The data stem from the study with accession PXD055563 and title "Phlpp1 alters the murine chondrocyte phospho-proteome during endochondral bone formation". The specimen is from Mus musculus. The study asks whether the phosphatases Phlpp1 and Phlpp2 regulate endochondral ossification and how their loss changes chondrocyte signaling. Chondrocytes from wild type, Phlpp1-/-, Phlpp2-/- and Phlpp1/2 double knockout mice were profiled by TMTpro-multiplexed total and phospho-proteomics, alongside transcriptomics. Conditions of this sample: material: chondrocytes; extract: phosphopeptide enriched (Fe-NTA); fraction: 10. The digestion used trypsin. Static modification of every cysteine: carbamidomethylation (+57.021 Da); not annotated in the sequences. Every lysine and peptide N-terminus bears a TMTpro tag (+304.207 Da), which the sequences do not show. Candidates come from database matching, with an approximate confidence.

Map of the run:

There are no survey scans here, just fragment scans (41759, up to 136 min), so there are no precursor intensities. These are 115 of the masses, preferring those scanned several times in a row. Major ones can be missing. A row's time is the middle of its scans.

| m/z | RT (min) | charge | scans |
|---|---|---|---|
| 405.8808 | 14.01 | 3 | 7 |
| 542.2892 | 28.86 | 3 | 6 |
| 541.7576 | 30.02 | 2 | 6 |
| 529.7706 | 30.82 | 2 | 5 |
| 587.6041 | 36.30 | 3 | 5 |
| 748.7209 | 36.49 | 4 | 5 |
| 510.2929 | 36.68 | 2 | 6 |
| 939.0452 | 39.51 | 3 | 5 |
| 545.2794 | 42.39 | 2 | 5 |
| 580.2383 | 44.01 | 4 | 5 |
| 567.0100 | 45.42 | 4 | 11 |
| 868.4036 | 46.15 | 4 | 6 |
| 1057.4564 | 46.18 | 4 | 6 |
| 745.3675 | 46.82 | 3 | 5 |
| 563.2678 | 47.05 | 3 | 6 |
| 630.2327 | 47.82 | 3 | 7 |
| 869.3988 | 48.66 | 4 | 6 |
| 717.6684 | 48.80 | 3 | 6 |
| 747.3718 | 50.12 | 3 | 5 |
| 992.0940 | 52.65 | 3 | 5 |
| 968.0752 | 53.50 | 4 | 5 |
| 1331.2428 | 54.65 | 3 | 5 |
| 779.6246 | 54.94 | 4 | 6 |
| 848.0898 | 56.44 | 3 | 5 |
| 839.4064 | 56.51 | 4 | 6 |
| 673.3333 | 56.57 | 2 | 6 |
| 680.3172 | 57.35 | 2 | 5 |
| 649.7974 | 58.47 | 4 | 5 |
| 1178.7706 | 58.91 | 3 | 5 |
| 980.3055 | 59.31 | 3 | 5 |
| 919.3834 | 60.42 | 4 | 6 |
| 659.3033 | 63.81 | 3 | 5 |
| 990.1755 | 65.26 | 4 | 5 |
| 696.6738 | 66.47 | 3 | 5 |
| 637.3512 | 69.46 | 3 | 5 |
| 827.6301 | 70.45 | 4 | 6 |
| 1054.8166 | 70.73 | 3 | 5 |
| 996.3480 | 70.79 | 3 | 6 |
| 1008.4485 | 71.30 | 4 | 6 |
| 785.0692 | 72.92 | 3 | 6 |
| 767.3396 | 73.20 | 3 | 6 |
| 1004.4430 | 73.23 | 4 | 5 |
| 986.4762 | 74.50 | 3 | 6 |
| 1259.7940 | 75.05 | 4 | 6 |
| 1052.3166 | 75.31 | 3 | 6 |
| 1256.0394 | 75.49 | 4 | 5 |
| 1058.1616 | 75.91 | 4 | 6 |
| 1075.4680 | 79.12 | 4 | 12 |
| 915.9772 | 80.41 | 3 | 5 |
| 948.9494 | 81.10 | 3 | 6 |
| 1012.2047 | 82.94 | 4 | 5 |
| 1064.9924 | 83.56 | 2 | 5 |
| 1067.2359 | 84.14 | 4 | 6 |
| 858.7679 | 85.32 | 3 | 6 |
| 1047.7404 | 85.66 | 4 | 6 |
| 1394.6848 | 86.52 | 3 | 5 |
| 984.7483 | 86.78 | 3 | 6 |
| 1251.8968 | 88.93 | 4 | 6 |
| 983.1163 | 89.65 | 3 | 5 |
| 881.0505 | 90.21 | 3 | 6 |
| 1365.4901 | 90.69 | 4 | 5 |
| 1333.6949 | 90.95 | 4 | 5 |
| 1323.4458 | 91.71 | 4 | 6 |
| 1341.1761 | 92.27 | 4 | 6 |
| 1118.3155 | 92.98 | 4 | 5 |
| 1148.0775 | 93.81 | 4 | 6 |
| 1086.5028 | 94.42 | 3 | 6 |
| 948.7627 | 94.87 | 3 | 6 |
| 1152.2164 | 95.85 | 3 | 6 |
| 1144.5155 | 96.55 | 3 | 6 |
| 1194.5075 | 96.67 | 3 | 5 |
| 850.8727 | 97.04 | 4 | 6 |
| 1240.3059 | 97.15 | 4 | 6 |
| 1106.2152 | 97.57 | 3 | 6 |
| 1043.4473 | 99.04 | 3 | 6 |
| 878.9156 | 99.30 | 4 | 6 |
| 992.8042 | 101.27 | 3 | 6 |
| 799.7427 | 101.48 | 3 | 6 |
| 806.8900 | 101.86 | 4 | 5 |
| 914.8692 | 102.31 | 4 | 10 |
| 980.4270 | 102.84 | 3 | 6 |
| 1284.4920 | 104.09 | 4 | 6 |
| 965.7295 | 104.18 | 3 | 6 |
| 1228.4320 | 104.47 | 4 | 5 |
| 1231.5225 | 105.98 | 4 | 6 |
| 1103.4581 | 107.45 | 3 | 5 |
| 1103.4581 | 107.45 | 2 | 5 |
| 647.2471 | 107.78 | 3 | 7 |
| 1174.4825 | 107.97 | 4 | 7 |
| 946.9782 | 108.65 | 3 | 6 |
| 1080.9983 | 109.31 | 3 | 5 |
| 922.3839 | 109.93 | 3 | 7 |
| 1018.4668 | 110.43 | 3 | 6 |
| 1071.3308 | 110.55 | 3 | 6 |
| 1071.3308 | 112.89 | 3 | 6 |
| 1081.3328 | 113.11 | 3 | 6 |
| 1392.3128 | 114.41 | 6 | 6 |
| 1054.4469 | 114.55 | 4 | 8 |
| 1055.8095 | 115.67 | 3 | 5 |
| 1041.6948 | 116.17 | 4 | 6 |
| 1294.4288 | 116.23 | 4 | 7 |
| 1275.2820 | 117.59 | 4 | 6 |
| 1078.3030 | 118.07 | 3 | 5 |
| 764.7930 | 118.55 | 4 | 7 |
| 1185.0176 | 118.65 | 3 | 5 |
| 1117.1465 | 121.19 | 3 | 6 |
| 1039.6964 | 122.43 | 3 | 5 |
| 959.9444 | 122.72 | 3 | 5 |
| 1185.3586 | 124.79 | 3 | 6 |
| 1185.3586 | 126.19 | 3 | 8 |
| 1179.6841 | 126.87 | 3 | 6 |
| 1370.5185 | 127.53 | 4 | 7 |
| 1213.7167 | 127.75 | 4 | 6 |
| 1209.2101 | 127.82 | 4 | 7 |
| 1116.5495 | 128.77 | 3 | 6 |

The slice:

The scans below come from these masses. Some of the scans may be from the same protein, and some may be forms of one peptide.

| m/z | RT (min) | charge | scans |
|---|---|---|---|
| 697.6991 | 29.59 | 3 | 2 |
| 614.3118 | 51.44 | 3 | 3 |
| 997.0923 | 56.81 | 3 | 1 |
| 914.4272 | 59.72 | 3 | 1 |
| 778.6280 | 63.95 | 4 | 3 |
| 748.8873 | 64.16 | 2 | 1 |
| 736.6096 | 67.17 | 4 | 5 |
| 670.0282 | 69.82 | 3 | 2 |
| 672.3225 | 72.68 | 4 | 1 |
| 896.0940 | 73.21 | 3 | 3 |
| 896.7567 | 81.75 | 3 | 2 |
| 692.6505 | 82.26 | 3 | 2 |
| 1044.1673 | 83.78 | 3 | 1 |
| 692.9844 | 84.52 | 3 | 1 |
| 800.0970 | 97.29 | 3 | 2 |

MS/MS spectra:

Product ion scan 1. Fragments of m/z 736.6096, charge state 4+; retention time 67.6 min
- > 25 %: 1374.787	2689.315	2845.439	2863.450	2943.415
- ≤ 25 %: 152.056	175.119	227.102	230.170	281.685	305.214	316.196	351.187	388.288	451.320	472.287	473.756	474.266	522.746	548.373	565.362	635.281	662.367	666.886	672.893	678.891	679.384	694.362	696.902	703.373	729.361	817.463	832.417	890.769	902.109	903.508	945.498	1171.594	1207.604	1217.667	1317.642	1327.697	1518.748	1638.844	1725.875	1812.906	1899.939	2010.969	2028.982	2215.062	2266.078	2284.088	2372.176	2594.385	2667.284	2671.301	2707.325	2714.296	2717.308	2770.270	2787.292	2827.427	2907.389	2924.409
Assignment: TRS(+79.97)WESSSPVDRPELEAASPTTR, fair or T(+79.97)RSWESSSPVDRPELEAASPTTR, speculative
Source protein: Zinc finger C3HC-type protein 1 (Zc3hc1, Q80YV2)
Ions assigned (top candidate): 175.119 is y1+ +R | 474.266 is y4+ +PTT | 703.373 is y7+ +AAS | 832.417 is y8+ +E | 945.498 is y9+ +L | 1171.594 is y11+ +PE | 1327.697 is y12+ +R | 1638.844 is y15+ +PVD | 1725.875 is y16+ +S | 1812.906 is y17+ +S | 1899.939 is y18+ +S | 2028.982 is y19+ +E | 2215.062 is y20+ +W | 281.685 is b2++ +TR | 729.361 is b3+ +S(+79.97) | 522.746 is b5++ +WE | 2010.969 is y19-H2O+ | 2284.088 is y21-H3PO4+ | 316.196 is b3-H3PO4++ | 817.463 is b4-H3PO4+ | 473.756 is b5-H3PO4++ | 1207.604 is b8-H3PO4+ | 1518.748 is b11-H3PO4+ | 2372.176 is b19-H3PO4+ | 2943.415 is precursor+ | 305.214 is tag ion

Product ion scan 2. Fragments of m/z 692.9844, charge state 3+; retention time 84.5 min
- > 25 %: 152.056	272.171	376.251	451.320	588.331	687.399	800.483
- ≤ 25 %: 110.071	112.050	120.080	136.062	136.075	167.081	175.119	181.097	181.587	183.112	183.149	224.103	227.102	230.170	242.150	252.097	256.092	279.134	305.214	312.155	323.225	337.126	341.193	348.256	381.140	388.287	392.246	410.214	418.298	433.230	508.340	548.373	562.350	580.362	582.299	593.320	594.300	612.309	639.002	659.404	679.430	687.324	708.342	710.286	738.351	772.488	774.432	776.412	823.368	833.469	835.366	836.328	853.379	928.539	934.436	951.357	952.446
Assignment: APDVLQVDGS(+79.97)PSSS(+79.97)PR as its M+1 isotope, good
Source protein: Cut-like homeobox 1 (Cux1, H3BLJ7)
Ions assigned: 175.119 is y1+ +R | 272.171 is y2+ +P | 710.286 is y6+ | 376.251 is b1+ +A | 588.331 is b3+ +PD | 687.399 is b4+ +V | 800.483 is b5+ +L | 928.539 is b6+ +Q | 341.193 is y3-H3PO4+ | 612.309 is y6-H3PO4+ | 836.328 is y8-H3PO4+ | 951.357 is y9-H3PO4+ | 348.256 is a1+ | 659.404 is a4+ | 772.488 is a5+ | 242.150 is internal LQ | 312.155 is internal PDV | 305.214 is tag ion

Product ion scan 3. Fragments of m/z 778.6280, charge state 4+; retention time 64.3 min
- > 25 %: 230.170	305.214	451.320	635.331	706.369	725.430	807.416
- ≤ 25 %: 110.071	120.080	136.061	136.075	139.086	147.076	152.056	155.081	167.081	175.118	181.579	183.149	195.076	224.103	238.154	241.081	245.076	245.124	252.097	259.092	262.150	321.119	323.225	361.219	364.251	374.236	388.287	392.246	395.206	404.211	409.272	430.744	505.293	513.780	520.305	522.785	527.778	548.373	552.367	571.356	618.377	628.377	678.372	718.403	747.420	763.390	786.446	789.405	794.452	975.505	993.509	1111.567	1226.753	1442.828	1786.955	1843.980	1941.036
Assignment: SQDATVS(+79.97)PGSEQSEKS(+79.97)PGPIVSR, firm
Source protein: Zinc finger C3HC-type protein 1 (Zc3hc1, Q80YV2)
Ions assigned: 175.118 is y1+ +R | 262.150 is y2+ +S | 361.219 is y3+ +V | 571.356 is y5+ +PI | 628.377 is y6+ +G | 725.430 is y7+ +P | 392.246 is b1+ +S | 520.305 is b2+ +Q | 635.331 is b3+ +D | 706.369 is b4+ +A | 807.416 is b5+ +T | 245.124 is y2-NH3+ | 794.452 is y8-H3PO4+ | 1226.753 is y9-H3PO4+ | 1442.828 is y11-H3PO4+ | 1786.955 is y14-H3PO4+ | 1843.980 is y15-H3PO4+ | 1941.036 is y16-H3PO4+ | 789.405 is b5-H2O+ | 975.505 is b7-H3PO4+ | 364.251 is a1+ | 678.372 is a4+ | 155.081 is internal PG | 305.214 is tag ion

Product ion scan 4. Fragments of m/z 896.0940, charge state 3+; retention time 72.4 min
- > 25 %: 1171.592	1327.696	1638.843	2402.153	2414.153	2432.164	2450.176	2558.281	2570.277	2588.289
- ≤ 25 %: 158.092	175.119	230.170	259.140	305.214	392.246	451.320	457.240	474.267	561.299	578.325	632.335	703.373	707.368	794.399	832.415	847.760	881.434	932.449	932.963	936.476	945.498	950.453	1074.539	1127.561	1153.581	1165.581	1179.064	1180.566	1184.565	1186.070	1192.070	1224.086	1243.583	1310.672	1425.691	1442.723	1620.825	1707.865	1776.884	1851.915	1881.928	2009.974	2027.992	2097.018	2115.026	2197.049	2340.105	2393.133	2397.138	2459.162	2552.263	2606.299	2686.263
Assignment: SWESSS(+79.97)PVDRPELEAASPTTR, firm
Source protein: Zinc finger C3HC-type protein 1 (Zc3hc1, Q80YV2)
Ions assigned: 175.119 is y1+ +R | 474.267 is y4+ +PTT | 561.299 is y5+ +S | 632.335 is y6+ +A | 703.373 is y7+ +A | 832.415 is y8+ +E | 945.498 is y9+ +L | 1074.539 is y10+ +E | 1171.592 is y11+ +P | 1327.696 is y12+ +R | 1442.723 is y13+ +D | 1638.843 is y15+ +PV | 392.246 is b1+ +S | 578.325 is b2+ +W | 707.368 is b3+ +E | 794.399 is b4+ +S | 881.434 is b5+ +S | 158.092 is y1-NH3+ | 259.140 is y2-NH3+ | 457.240 is y4-NH3+ | 1153.581 is y11-H2O+ | 1310.672 is y12-NH3+ | 1425.691 is y13-NH3+ | 1620.825 is y15-H2O+ | 1707.865 is y16-H3PO4+ | 1881.928 is y18-H3PO4+ | 2197.049 is y20-H3PO4+ | 950.453 is b6-H3PO4+ | 2027.992 is b16-H3PO4+ | 2115.026 is b17-H3PO4+ | 2686.263 is precursor+ | 305.214 is tag ion

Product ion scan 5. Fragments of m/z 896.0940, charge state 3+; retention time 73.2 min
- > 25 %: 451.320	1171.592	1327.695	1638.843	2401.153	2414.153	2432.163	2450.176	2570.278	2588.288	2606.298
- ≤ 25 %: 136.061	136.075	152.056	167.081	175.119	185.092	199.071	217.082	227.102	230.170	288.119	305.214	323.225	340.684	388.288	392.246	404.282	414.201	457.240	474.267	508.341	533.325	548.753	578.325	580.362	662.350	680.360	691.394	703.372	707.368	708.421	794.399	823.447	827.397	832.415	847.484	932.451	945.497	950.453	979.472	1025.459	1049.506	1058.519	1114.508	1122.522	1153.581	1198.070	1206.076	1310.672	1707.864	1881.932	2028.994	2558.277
Same precursor as scan 4. Shared peaks include that scan's y1+, y4+, y7+, y8+, y9+, y11+, y12+ and y15+.
Assignment: SWESSS(+79.97)PVDRPELEAASPTTR, fair or SWESS(+79.97)SPVDRPELEAASPTTR, speculative
Source protein: Zinc finger C3HC-type protein 1 (Zc3hc1, Q80YV2)
Ions assigned (top candidate): 175.119 is y1+ +R | 474.267 is y4+ +PTT | 703.372 is y7+ +AAS | 832.415 is y8+ +E | 945.497 is y9+ +L | 1171.592 is y11+ +PE | 1327.695 is y12+ +R | 1638.843 is y15+ +PVD | 392.246 is b1+ +S | 578.325 is b2+ +W | 707.368 is b3+ +E | 794.399 is b4+ +S | 457.240 is y4-NH3+ | 1153.581 is y11-H2O+ | 1310.672 is y12-NH3+ | 1707.864 is y16-H3PO4+ | 1881.932 is y18-H3PO4+ | 950.453 is b6-H3PO4+ | 305.214 is tag ion

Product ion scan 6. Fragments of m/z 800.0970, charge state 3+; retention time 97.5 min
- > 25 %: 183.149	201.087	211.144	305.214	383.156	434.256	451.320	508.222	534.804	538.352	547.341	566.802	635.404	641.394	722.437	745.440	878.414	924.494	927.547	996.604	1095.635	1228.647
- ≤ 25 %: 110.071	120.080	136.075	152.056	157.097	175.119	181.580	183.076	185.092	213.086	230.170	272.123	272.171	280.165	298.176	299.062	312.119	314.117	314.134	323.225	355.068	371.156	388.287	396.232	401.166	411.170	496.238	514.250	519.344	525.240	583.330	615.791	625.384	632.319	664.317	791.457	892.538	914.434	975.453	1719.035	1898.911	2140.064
Assignment: ELPTLS(+79.97)PAPDTGLSPSK, good
Source protein: Isoform 2 of Phosphatidylinositol 4-kinase beta (Pi4kb, Q8BKC8-2) (or a close relative)
Ions assigned: 451.320 is y1+ +K | 538.352 is y2+ +S | 635.404 is y3+ +P | 722.437 is y4+ +S | 892.538 is y6+ +GL | 434.256 is b1+ +E | 547.341 is b2+ +L | 745.440 is b4+ +PT | 927.547 is b6-H3PO4+ | 1095.635 is b8-H3PO4+ | 519.344 is a2+ | 272.123 is internal SPS | 280.165 is internal LSP-H2O | 298.176 is internal LSP | 314.134 is internal PDT | 371.156 is internal PDTG | 305.214 is tag ion

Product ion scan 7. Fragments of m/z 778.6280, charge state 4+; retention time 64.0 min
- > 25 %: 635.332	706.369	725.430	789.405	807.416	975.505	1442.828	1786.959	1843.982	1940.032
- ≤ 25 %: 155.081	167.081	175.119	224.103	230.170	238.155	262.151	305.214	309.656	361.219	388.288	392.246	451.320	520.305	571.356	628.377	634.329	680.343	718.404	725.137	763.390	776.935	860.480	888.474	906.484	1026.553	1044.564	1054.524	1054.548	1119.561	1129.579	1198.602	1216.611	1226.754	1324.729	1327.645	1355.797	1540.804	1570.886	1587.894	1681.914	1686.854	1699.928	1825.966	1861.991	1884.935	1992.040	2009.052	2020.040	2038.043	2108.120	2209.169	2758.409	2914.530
The same precursor as scan 3 and at about the same time. The peaks in common include that scan's b4+, b5+, y1+, y2+, y3+, y5+, y6+ and y7+.
Assignment: SQDATVS(+79.97)PGSEQSEKS(+79.97)PGPIVSR, firm
Source protein: Zinc finger C3HC-type protein 1 (Zc3hc1, Q80YV2)
Ions assigned: 175.119 is y1+ +R | 262.151 is y2+ +S | 361.219 is y3+ +V | 571.356 is y5+ +PI | 628.377 is y6+ +G | 725.430 is y7+ +P | 1324.729 is y9+ +KS(+79.97) | 1540.804 is y11+ +SE | 1884.935 is y14+ +SEQ | 680.343 is y16+++ +PG | 392.246 is b1+ +S | 520.305 is b2+ +Q | 635.332 is b3+ +D | 706.369 is b4+ +A | 807.416 is b5+ +T | 906.484 is b6+ +V | 1226.754 is y9-H3PO4+ | 1355.797 is y10-H3PO4+ | 1442.828 is y11-H3PO4+ | 1570.886 is y12-H3PO4+ | 1699.928 is y13-H3PO4+ | 1786.959 is y14-H3PO4+ | 1843.982 is y15-H3PO4+ | 1054.524 is y17-H3PO4++ | 789.405 is b5-H2O+ | 888.474 is b6-H2O+ | 975.505 is b7-H3PO4+ | 1129.579 is b9-H3PO4+ | 1216.611 is b10-H3PO4+ | 155.081 is internal PG | 305.214 is tag ion

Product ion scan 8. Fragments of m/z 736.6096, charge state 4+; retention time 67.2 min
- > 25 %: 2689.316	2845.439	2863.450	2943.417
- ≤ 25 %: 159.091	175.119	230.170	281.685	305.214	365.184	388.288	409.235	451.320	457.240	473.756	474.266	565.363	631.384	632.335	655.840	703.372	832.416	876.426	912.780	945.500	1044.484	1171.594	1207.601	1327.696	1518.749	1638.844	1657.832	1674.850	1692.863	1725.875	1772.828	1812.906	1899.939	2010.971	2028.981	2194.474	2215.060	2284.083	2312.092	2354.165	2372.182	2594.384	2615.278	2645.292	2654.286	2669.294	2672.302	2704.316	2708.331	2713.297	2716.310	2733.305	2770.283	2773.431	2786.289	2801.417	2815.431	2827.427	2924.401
Compared with scan 4, the neutral mass is about 257.15 Da heavier. The peaks in common include that scan's y4+, y6+, y7+, y8+, y9+, y11+, y12+ and y15+.
Assignment: TRS(+79.97)WESSSPVDRPELEAASPTTR, fair or T(+79.97)RSWESSSPVDRPELEAASPTTR, speculative
Source protein: Zinc finger C3HC-type protein 1 (Zc3hc1, Q80YV2)
Ions assigned (top candidate): 175.119 is y1+ +R | 474.266 is y4+ +PTT | 632.335 is y6+ +AS | 703.372 is y7+ +A | 832.416 is y8+ +E | 945.500 is y9+ +L | 1171.594 is y11+ +PE | 1327.696 is y12+ +R | 1638.844 is y15+ +PVD | 1725.875 is y16+ +S | 1812.906 is y17+ +S | 1899.939 is y18+ +S | 2028.981 is y19+ +E | 2215.060 is y20+ +W | 281.685 is b2++ +TR | 365.184 is b3++ +S(+79.97) | 1044.484 is b5+ +WE | 1772.828 is b12+ | 2312.092 is b17+ | 457.240 is y4-NH3+ | 655.840 is y12-NH3++ | 2010.971 is y19-H2O+ | 2284.083 is y21-H3PO4+ | 631.384 is b3-H3PO4+ | 409.235 is b4-H3PO4++ | 473.756 is b5-H3PO4++ | 1207.601 is b8-H3PO4+ | 1518.749 is b11-H3PO4+ | 1674.850 is b12-H3PO4+ | 2372.182 is b19-H3PO4+ | 2943.417 is precursor+ | 159.091 is Imm-W | 305.214 is tag ion

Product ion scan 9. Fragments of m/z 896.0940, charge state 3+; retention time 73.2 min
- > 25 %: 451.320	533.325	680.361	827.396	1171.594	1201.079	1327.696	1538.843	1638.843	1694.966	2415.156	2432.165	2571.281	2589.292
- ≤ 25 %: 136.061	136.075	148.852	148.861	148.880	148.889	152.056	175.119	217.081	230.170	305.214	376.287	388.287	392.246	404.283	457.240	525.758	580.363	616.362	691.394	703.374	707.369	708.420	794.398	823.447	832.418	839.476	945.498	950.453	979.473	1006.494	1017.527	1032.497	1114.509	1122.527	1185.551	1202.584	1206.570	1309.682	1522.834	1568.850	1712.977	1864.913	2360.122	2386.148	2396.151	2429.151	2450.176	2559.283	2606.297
The same precursor as scan 4. Shared peaks include that scan's b4+, y1+, y7+, y8+, y9+, y11+, y12+ and y15+.
Assignment: SWESSS(+79.97)PVDRPELEAASPTTR, tentative or SWESS(+79.97)SPVDRPELEAASPTTR, speculative
Source protein: Zinc finger C3HC-type protein 1 (Zc3hc1, Q80YV2)
Ions assigned (top candidate): 175.119 is y1+ +R | 703.374 is y7+ | 832.418 is y8+ +E | 945.498 is y9+ +L | 1171.594 is y11+ +PE | 1327.696 is y12+ +R | 1638.843 is y15+ +PVD | 392.246 is b1+ +S | 707.369 is b3+ +WE | 794.398 is b4+ +S | 457.240 is y4-NH3+ | 1309.682 is y12-H2O+ | 950.453 is b6-H3PO4+ | 305.214 is tag ion

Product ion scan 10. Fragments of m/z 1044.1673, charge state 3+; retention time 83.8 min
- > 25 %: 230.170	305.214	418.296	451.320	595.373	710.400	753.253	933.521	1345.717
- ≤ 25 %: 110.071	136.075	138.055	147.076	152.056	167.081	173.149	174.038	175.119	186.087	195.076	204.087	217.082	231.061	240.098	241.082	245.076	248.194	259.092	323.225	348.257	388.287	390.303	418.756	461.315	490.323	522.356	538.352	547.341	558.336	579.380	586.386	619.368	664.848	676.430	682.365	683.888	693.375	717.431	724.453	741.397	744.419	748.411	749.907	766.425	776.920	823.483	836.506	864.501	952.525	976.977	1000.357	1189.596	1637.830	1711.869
Assignment: RQQFSPLSDY(+79.97)EGQEEELN(+0.98)GSK, tentative
Source protein: Protein TASOR (Tasor, Q69ZR9), if the peptide is right
Ions assigned: 451.320 is y1+ +K | 538.352 is y2+ +S | 595.373 is y3+ +G | 710.400 is y4+ +N(+0.98) | 823.483 is y5+ +L | 952.525 is y6+ +E | 461.315 is b1+ +R | 717.431 is b3+ +QQ | 864.501 is b4+ +F | 682.365 is b9++ | 693.375 is y4-NH3+ | 933.521 is b5-H2O+ | 1345.717 is b9-H2O+ | 836.506 is a4+ | 186.087 is internal GQ | 241.082 is internal EE-H2O | 259.092 is internal EE | 136.075 is Imm-Y | 305.214 is tag ion

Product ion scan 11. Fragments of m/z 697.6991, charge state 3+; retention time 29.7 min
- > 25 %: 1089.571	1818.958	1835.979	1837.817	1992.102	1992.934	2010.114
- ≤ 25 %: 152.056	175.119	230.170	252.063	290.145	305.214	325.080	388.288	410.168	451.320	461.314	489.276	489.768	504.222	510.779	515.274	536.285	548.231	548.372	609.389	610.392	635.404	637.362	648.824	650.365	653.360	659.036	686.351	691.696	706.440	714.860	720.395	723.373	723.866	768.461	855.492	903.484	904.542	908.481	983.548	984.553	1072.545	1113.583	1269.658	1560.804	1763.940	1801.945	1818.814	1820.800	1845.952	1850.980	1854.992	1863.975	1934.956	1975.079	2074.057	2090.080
Assignment: RGSDGSRS(+79.97)PTASPK, firm
Source protein: E3 ubiquitin-protein ligase PDZRN3 (Pdzrn3, Q69ZS0)
Ions assigned: 451.320 is y1+ +K | 548.372 is y2+ +P | 635.404 is y3+ +S | 706.440 is y4+ +A | 904.542 is y6+ +PT | 686.351 is y10++ | 461.314 is b1+ +R | 720.395 is b4+ +GSD | 510.779 is b7++ +GSR | 637.362 is y10-H3PO4++ | 1089.571 is b8-H3PO4+ | 723.373 is b12-H3PO4++ | 691.696 is precursor-H2O+++ | 305.214 is tag ion

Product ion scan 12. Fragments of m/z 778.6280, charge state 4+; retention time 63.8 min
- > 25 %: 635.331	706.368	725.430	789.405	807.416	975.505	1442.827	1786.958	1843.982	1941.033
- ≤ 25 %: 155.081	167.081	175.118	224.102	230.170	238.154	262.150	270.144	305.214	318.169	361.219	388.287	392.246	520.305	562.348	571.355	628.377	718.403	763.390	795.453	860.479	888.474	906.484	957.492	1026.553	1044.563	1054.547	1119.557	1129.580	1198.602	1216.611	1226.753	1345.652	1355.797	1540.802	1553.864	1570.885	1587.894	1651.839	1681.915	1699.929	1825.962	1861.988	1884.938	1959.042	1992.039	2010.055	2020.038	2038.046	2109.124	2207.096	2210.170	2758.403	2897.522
The same precursor as scan 3. Recurring here: scan 3's b4+, b5+, y1+, y2+, y3+, y5+, y6+ and y7+.
Assignment: SQDATVS(+79.97)PGSEQSEKS(+79.97)PGPIVSR, firm
Source protein: Zinc finger C3HC-type protein 1 (Zc3hc1, Q80YV2)
Ions assigned: 175.118 is y1+ +R | 262.150 is y2+ +S | 361.219 is y3+ +V | 571.355 is y5+ +PI | 628.377 is y6+ +G | 725.430 is y7+ +P | 1540.802 is y11+ | 1884.938 is y14+ +SEQ | 392.246 is b1+ +S | 520.305 is b2+ +Q | 635.331 is b3+ +D | 706.368 is b4+ +A | 807.416 is b5+ +T | 906.484 is b6+ +V | 1226.753 is y9-H3PO4+ | 1355.797 is y10-H3PO4+ | 1442.827 is y11-H3PO4+ | 1570.885 is y12-H3PO4+ | 1651.839 is y12-NH3+ | 1699.929 is y13-H3PO4+ | 1786.958 is y14-H3PO4+ | 1843.982 is y15-H3PO4+ | 1941.033 is y16-H3PO4+ | 2207.096 is y18-H3PO4+ | 789.405 is b5-H2O+ | 888.474 is b6-H2O+ | 975.505 is b7-H3PO4+ | 1129.580 is b9-H3PO4+ | 1216.611 is b10-H3PO4+ | 1345.652 is b11-H3PO4+ | 155.081 is internal PG | 562.348 is internal EK | 305.214 is tag ion

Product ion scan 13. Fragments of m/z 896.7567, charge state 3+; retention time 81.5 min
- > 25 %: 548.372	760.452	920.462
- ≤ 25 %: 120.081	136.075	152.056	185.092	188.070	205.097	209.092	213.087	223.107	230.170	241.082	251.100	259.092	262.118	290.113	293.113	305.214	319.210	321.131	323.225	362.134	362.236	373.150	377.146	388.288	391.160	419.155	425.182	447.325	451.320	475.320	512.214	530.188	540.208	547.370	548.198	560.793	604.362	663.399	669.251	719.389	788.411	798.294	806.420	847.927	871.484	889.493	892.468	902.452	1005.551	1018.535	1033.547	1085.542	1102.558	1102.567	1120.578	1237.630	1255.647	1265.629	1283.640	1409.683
Assignment: GLEDSNISYGS(+79.97)YEEPDPK, fair or GLEDSNISYGSY(+79.97)EEPDPK, speculative
Source protein: Transcription initiation factor TFIID subunit 1 (Taf1, Q80UV9)
Ions assigned (top candidate): 451.320 is y1+ +K | 548.372 is y2+ +P | 663.399 is y3+ +D | 760.452 is y4+ +P | 889.493 is y5+ +E | 1018.535 is y6+ +E | 362.236 is b1+ +G | 475.320 is b2+ +L | 604.362 is b3+ +E | 719.389 is b4+ +D | 806.420 is b5+ +S | 920.462 is b6+ +N | 1033.547 is b7+ +I | 1120.578 is b8+ +S | 1283.640 is b9+ +Y | 871.484 is y5-H2O+ | 788.411 is b5-H2O+ | 902.452 is b6-H2O+ | 1102.567 is b8-H2O+ | 1265.629 is b9-H2O+ | 1409.683 is b11-H3PO4+ | 447.325 is a2+ | 892.468 is a6+ | 1005.551 is a7+ | 1255.647 is a9+ | 185.092 is internal PD-CO | 213.087 is internal PD | 223.107 is internal SY-CO | 241.082 is internal EE-H2O | 251.100 is internal SY | 259.092 is internal EE | 293.113 is internal YE | 136.075 is Imm-Y | 305.214 is tag ion

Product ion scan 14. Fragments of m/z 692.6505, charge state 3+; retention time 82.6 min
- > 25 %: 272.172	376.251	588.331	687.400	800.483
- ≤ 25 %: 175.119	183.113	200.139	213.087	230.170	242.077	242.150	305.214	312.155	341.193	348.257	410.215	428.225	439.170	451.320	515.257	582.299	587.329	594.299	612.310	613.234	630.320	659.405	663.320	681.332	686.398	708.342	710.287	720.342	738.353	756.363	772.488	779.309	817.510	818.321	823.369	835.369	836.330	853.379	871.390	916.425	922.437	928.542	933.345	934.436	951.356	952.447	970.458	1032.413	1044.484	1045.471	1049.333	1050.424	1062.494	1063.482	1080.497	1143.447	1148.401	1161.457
Assignment: APDVLQVDGS(+79.97)PSSS(+79.97)PR, firm
Source protein: Cut-like homeobox 1 (Cux1, H3BLJ7)
Ions assigned: 175.119 is y1+ +R | 272.172 is y2+ +P | 439.170 is y3+ +S(+79.97) | 613.234 is y5+ +SS | 710.287 is y6+ +P | 1049.333 is y9+ +DGS(+79.97) | 1148.401 is y10+ +V | 376.251 is b1+ +A | 588.331 is b3+ +PD | 687.400 is b4+ +V | 800.483 is b5+ +L | 928.542 is b6+ +Q | 341.193 is y3-H3PO4+ | 428.225 is y4-H3PO4+ | 515.257 is y5-H3PO4+ | 612.310 is y6-H3PO4+ | 779.309 is y7-H3PO4+ | 836.330 is y8-H3PO4+ | 951.356 is y9-H3PO4+ | 1050.424 is y10-H3PO4+ | 348.257 is a1+ | 659.405 is a4+ | 772.488 is a5+ | 213.087 is internal PD | 242.150 is internal LQ | 312.155 is internal PDV | 305.214 is tag ion

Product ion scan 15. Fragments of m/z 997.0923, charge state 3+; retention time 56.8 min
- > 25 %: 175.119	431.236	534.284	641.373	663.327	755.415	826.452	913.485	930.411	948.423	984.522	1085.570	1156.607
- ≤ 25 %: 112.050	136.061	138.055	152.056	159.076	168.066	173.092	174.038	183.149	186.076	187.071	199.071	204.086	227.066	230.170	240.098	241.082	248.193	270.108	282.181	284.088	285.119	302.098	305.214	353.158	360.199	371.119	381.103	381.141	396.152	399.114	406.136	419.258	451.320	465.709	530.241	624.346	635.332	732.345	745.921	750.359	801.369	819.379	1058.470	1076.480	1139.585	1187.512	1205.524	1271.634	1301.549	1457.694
Assignment: NDESS(+79.97)EQENN(+0.98)GEDATASANPLAGQR, fair or NDESS(+79.97)EQEN(+0.98)NGEDATASANPLAGQR, speculative
Source protein: E3 ubiquitin-protein ligase PDZRN3 (Pdzrn3, Q69ZS0)
Ions assigned (top candidate): 175.119 is y1+ +R | 360.199 is y3+ +GQ | 431.236 is y4+ +A | 641.373 is y6+ +PL | 755.415 is y7+ +N | 826.452 is y8+ +A | 913.485 is y9+ +S | 984.522 is y10+ +A | 1085.570 is y11+ +T | 1156.607 is y12+ +A | 1271.634 is y13+ +D | 1457.694 is y15+ +GE | 419.258 is b1+ +N | 534.284 is b2+ +D | 663.327 is b3+ +E | 750.359 is b4+ +S | 624.346 is y6-NH3+ | 1139.585 is y12-NH3+ | 732.345 is b4-H2O+ | 819.379 is b5-H3PO4+ | 948.423 is b6-H3PO4+ | 1076.480 is b7-H3PO4+ | 1205.524 is b8-H3PO4+ | 635.332 is a3+ | 159.076 is internal AS | 173.092 is internal AT | 187.071 is internal GE | 282.181 is internal PLA | 284.088 is internal N(+0.98)GE-H2O | 302.098 is internal N(+0.98)GE | 305.214 is tag ion

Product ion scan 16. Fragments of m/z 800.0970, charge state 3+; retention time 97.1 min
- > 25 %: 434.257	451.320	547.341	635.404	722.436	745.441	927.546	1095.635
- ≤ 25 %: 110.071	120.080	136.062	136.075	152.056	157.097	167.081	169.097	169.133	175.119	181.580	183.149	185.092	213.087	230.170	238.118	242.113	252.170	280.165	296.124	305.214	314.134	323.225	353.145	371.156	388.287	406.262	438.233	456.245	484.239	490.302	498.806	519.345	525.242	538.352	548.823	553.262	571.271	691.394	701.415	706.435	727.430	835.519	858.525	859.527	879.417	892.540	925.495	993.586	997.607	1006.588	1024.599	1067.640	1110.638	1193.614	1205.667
The same precursor as scan 6 and at about the same time. The peaks in common include that scan's b1+, b2+, b4+, y1+, y2+, y3+, y4+ and y6+.
Assignment: ELPTLS(+79.97)PAPDTGLSPSK, firm
Source protein: Isoform 2 of Phosphatidylinositol 4-kinase beta (Pi4kb, Q8BKC8-2) (or a close relative)
Ions assigned: 451.320 is y1+ +K | 538.352 is y2+ +S | 635.404 is y3+ +P | 722.436 is y4+ +S | 835.519 is y5+ +L | 892.540 is y6+ +G | 993.586 is y7+ +T | 1205.667 is y9+ +PD | 434.257 is b1+ +E | 547.341 is b2+ +L | 745.441 is b4+ +PT | 858.525 is b5+ +L | 1193.614 is b8+ +S(+79.97)PA | 727.430 is b4-H2O+ | 927.546 is b6-H3PO4+ | 1024.599 is b7-H3PO4+ | 1095.635 is b8-H3PO4+ | 406.262 is a1+ | 519.345 is a2+ | 157.097 is internal SP-CO | 167.081 is internal SP-H2O | 169.097 is internal PA | 185.092 is internal SP | 213.087 is internal PD | 296.124 is internal PDT-H2O | 314.134 is internal PDT | 371.156 is internal PDTG | 484.239 is internal PDTGL | 571.271 is internal PDTGLS | 305.214 is tag ion | 859.527 is b5+ 13C

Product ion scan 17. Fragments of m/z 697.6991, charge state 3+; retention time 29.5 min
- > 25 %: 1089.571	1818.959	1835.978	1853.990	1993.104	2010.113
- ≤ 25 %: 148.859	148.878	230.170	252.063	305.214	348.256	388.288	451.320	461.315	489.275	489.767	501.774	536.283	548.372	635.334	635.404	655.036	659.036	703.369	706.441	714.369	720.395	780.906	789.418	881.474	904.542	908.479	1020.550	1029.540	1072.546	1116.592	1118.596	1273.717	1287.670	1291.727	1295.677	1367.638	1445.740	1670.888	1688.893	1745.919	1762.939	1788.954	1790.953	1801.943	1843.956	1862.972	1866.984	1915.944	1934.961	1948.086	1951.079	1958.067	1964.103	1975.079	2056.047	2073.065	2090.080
The same precursor as scan 11 and at about the same time. Recurring here: that scan's b1+, b4+, y1+, y2+, y3+, y4+ and y6+.
Assignment: RGSDGSRS(+79.97)PTASPK, good or RGSDGS(+79.97)RSPTASPK, speculative
Source protein: E3 ubiquitin-protein ligase PDZRN3 (Pdzrn3, Q69ZS0)
Ions assigned (top candidate): 451.320 is y1+ +K | 548.372 is y2+ +P | 635.404 is y3+ +S | 706.441 is y4+ +A | 904.542 is y6+ +PT | 461.315 is b1+ +R | 720.395 is b4+ +GSD | 1020.550 is b7+ +GSR | 1273.717 is y10-H3PO4+ | 703.369 is b4-NH3+ | 501.774 is b7-H2O++ | 1089.571 is b8-H3PO4+ | 1287.670 is b10-H3PO4+ | 1367.638 is b10-H2O+ | 1445.740 is b12-H3PO4+ | 305.214 is tag ion

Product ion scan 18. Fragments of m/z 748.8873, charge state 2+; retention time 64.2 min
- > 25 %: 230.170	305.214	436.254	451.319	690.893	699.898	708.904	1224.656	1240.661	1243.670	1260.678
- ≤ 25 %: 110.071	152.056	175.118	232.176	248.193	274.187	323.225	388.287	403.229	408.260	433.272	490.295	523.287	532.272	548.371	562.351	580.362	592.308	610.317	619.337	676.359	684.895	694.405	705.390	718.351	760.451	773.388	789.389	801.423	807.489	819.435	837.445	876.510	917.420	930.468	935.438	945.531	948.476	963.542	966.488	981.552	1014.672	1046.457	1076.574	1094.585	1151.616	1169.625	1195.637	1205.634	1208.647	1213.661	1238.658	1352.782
Assignment: MSS(+79.97)LNEK, firm
Source protein: Chemerin-like receptor 1 (Cmklr1, P97468)
Ions assigned: 451.319 is y1+ +K | 580.362 is y2+ +E | 694.405 is y3+ +N | 807.489 is y4+ +L | 436.254 is b1+ +M | 523.287 is b2+ +S | 917.420 is b5+ +S(+79.97)LN | 1046.457 is b6+ +E | 562.351 is y2-H2O+ | 876.510 is y5-H3PO4+ | 963.542 is y6-H3PO4+ | 592.308 is b3-H3PO4+ | 705.390 is b4-H3PO4+ | 819.435 is b5-H3PO4+ | 948.476 is b6-H3PO4+ | 408.260 is a1+ | 699.898 is precursor-H3PO4++ | 305.214 is tag ion

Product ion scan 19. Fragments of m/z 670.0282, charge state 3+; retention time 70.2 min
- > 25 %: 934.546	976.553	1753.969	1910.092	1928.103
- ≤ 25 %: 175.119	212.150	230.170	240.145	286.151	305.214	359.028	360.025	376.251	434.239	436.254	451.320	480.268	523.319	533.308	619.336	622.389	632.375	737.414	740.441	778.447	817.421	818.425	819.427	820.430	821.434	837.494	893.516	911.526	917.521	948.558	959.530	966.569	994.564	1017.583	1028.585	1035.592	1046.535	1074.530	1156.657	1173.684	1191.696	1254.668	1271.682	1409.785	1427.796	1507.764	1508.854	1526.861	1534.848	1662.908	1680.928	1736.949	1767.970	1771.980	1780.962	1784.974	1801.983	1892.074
Assignment: AFVDRT(+79.97)PPPAAVVQR, firm
Source protein: Tight junction-associated protein 1 (Tjap1, Q9DCD5)
Ions assigned: 175.119 is y1+ +R | 740.441 is y7+ | 837.494 is y8+ +P | 934.546 is y9+ +P | 376.251 is b1+ +A | 523.319 is b2+ +F | 622.389 is b3+ +V | 737.414 is b4+ +D | 893.516 is b5+ +R | 1074.530 is b6+ +T(+79.97) | 1507.764 is b11+ | 286.151 is y2-NH3+ | 917.521 is y9-NH3+ | 1017.583 is y10-H3PO4+ | 1173.684 is y11-H3PO4+ | 1534.848 is y14-H3PO4+ | 976.553 is b6-H3PO4+ | 1409.785 is b11-H3PO4+ | 1508.854 is b12-H3PO4+ | 1046.535 is a6+ | 434.239 is internal PPPAA | 436.254 is internal PPAAV | 533.308 is internal PPPAAV | 305.214 is tag ion

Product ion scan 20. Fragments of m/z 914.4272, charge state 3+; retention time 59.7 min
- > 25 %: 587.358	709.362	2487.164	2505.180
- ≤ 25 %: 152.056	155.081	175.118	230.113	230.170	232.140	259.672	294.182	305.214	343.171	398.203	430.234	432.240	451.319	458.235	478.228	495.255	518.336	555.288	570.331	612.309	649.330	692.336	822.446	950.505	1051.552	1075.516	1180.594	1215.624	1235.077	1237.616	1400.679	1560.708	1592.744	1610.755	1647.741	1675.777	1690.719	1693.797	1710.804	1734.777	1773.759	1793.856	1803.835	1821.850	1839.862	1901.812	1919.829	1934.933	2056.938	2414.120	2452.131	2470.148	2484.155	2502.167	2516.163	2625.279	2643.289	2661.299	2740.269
Assignment: GRS(+79.97)PPQSSCYGETQIPGPPEGR, firm
Source protein: Neuron navigator 1 (Nav1, A0A589P973)
Ions assigned: 175.118 is y1+ +R | 232.140 is y2+ +G | 458.235 is y4+ +PE | 555.288 is y5+ +P | 612.309 is y6+ +G | 709.362 is y7+ +P | 822.446 is y8+ +I | 950.505 is y9+ +Q | 1051.552 is y10+ +T | 1180.594 is y11+ +E | 1237.616 is y12+ +G | 1400.679 is y13+ +Y | 1560.708 is y14+ +C | 1647.741 is y15+ +S | 1734.777 is y16+ +S | 2056.938 is y19+ +PPQ | 518.336 is b2+ +GR | 259.672 is b2++ | 343.171 is b3++ +S(+79.97) | 1690.719 is b12+ | 1919.829 is b14+ +TQ | 692.336 is y7-NH3+ | 587.358 is b3-H3PO4+ | 294.182 is b3-H3PO4++ | 1592.744 is b12-H3PO4+ | 1693.797 is b13-H3PO4+ | 1773.759 is b13-H2O+ | 1821.850 is b14-H3PO4+ | 1901.812 is b14-H2O+ | 1934.933 is b15-H3PO4+ | 155.081 is internal PG | 230.113 is internal TQ | 478.228 is internal PGPPE | 305.214 is tag ion

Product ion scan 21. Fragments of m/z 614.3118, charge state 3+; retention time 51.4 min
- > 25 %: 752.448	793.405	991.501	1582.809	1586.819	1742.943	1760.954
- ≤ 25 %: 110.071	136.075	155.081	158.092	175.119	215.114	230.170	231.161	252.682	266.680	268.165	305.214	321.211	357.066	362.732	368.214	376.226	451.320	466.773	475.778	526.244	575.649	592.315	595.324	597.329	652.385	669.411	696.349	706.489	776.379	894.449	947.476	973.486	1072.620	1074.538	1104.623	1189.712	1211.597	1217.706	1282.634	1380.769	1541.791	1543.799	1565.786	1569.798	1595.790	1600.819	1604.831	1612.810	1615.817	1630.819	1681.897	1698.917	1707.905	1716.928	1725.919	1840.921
Assignment: RAHT(+79.97)PTPGIYMGR, firm
Source protein: Transformer-2 protein homolog alpha (Tra2a, Q6PFR5)
Ions assigned: 175.119 is y1+ +R | 526.244 is y4+ +YMG | 696.349 is y6+ +GI | 793.405 is y7+ +P | 894.449 is y8+ +T | 991.501 is y9+ +P | 231.161 is b1++ +R | 266.680 is b2++ +A | 669.411 is b3+ +H | 947.476 is b5+ +T(+79.97)P | 158.092 is y1-NH3+ | 215.114 is y2-NH3+ | 776.379 is y7-NH3+ | 973.486 is y9-H2O+ | 1074.538 is y10-H3PO4+ | 1211.597 is y11-H3PO4+ | 1282.634 is y12-H3PO4+ | 652.385 is b3-NH3+ | 752.448 is b4-H3PO4+ | 475.778 is b6-H3PO4++ | 1104.623 is b8-H3PO4+ | 1217.706 is b9-H3PO4+ | 1380.769 is b10-H3PO4+ | 1840.921 is precursor+ | 155.081 is internal PG | 268.165 is internal PGI | 110.071 is Imm-H | 136.075 is Imm-Y | 305.214 is tag ion

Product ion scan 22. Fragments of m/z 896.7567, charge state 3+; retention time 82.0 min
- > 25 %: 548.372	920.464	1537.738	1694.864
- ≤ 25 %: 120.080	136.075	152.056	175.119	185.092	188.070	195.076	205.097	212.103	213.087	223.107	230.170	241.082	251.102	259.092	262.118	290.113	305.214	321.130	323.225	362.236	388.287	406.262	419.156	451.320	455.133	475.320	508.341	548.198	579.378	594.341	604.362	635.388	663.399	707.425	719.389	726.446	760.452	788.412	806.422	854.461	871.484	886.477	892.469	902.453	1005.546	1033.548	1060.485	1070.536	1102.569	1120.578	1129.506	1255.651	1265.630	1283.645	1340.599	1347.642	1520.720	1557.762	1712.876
Assignment: GLEDSNISYGS(+79.97)YEEPDPK, fair or GLEDSNISYGSY(+79.97)EEPDPK, speculative
Source protein: Transcription initiation factor TFIID subunit 1 (Taf1, Q80UV9)
Ions assigned (top candidate): 451.320 is y1+ +K | 548.372 is y2+ +P | 663.399 is y3+ +D | 760.452 is y4+ +P | 362.236 is b1+ +G | 475.320 is b2+ +L | 604.362 is b3+ +E | 719.389 is b4+ +D | 806.422 is b5+ +S | 920.464 is b6+ +N | 1033.548 is b7+ +I | 1120.578 is b8+ +S | 1283.645 is b9+ +Y | 871.484 is y5-H2O+ | 788.412 is b5-H2O+ | 902.453 is b6-H2O+ | 1102.569 is b8-H2O+ | 1265.630 is b9-H2O+ | 892.469 is a6+ | 1255.651 is a9+ | 185.092 is internal PD-CO | 213.087 is internal PD | 223.107 is internal SY-CO | 241.082 is internal EE-H2O | 251.102 is internal SY | 259.092 is internal EE | 136.075 is Imm-Y | 305.214 is tag ion

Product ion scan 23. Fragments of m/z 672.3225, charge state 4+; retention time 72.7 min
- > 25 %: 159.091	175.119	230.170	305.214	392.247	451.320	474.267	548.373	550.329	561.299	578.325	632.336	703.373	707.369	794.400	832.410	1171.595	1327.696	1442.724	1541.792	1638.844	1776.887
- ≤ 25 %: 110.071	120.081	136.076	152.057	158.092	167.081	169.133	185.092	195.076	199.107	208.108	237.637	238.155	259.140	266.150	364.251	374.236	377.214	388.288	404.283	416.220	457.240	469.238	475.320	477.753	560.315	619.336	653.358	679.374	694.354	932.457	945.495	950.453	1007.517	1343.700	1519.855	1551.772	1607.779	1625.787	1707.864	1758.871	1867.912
The same neutral mass as scan 4, in a different charge state and at about the same time. Recurring here: scan 4's y6+, y7+, y8+, y9+, y11+, y12+, y13+ and y15+.
Assignment: SWESSS(+79.97)PVDRPELEAASPTTR, fair or SWESS(+79.97)SPVDRPELEAASPTTR, speculative
Source protein: Zinc finger C3HC-type protein 1 (Zc3hc1, Q80YV2)
Ions assigned (top candidate): 175.119 is y1+ +R | 377.214 is y3+ +TT | 474.267 is y4+ +P | 237.637 is y4++ | 561.299 is y5+ +S | 632.336 is y6+ +A | 703.373 is y7+ +A | 832.410 is y8+ +E | 945.495 is y9+ +L | 1171.595 is y11+ +PE | 1327.696 is y12+ +R | 1442.724 is y13+ +D | 1541.792 is y14+ +V | 1638.844 is y15+ +P | 392.247 is b1+ +S | 578.325 is b2+ +W | 707.369 is b3+ +E | 794.400 is b4+ +S | 158.092 is y1-NH3+ | 259.140 is y2-NH3+ | 457.240 is y4-NH3+ | 1707.864 is y16-H3PO4+ | 560.315 is b2-H2O+ | 950.453 is b6-H3PO4+ | 364.251 is a1+ | 550.329 is a2+ | 679.374 is a3+ | 167.081 is internal SP-H2O | 185.092 is internal SP | 199.107 is internal PT | 694.354 is internal PVDRPE | 159.091 is Imm-W | 305.214 is tag ion

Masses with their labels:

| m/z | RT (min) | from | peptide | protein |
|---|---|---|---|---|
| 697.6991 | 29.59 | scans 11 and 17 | RGSDGSRS(+79.97)PTASPK | Pdzrn3 |
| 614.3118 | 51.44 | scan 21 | RAHT(+79.97)PTPGIYMGR | Tra2a |
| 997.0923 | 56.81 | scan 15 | NDESS(+79.97)EQENN(+0.98)GEDATASANPLAGQR (uncertain) | Pdzrn3 |
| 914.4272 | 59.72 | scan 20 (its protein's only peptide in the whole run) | GRS(+79.97)PPQSSCYGETQIPGPPEGR | Nav1 (rests on one peptide) |
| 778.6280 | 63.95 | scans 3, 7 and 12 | SQDATVS(+79.97)PGSEQSEKS(+79.97)PGPIVSR | Zc3hc1 |
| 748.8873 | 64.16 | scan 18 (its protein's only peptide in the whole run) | MSS(+79.97)LNEK | Cmklr1 (rests on one peptide) |
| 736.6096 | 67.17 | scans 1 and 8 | TRS(+79.97)WESSSPVDRPELEAASPTTR (site uncertain) | Zc3hc1 |
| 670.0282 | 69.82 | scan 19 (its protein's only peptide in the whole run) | AFVDRT(+79.97)PPPAAVVQR | Tjap1 (rests on one peptide) |
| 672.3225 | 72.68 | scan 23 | SWESSS(+79.97)PVDRPELEAASPTTR (site uncertain) | Zc3hc1 |
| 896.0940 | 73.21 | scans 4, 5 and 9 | SWESSS(+79.97)PVDRPELEAASPTTR | Zc3hc1 |
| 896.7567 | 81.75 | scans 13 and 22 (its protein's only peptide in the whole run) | GLEDSNISYGS(+79.97)YEEPDPK (site uncertain) | Taf1 (rests on one peptide) |
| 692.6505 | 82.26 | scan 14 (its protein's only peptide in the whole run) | APDVLQVDGS(+79.97)PSSS(+79.97)PR | Cux1 (rests on one peptide) |
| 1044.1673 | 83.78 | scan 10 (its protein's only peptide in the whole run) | RQQFSPLSDY(+79.97)EGQEEELN(+0.98)GSK (uncertain) | Tasor, if the peptide is right (rests on one peptide) |
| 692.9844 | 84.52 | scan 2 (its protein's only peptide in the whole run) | APDVLQVDGS(+79.97)PSSS(+79.97)PR as its M+1 isotope | Cux1 (rests on one peptide) |
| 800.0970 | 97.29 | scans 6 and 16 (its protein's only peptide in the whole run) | ELPTLS(+79.97)PAPDTGLSPSK | Pi4kb (or a close relative) (rests on one peptide) |

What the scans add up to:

- Scans 1, 3, 4, 5, 7, 8, 9, 12 and 23: 3 peptides of Zinc finger C3HC-type protein 1 (Zc3hc1, Q80YV2). These scans cover residues 328-373 of its 501 residues.
- Scans 11, 15 and 17: 2 peptides of E3 ubiquitin-protein ligase PDZRN3 (Pdzrn3, Q69ZS0). These scans cover residues 580-604 and 838-851 of its 1063 residues.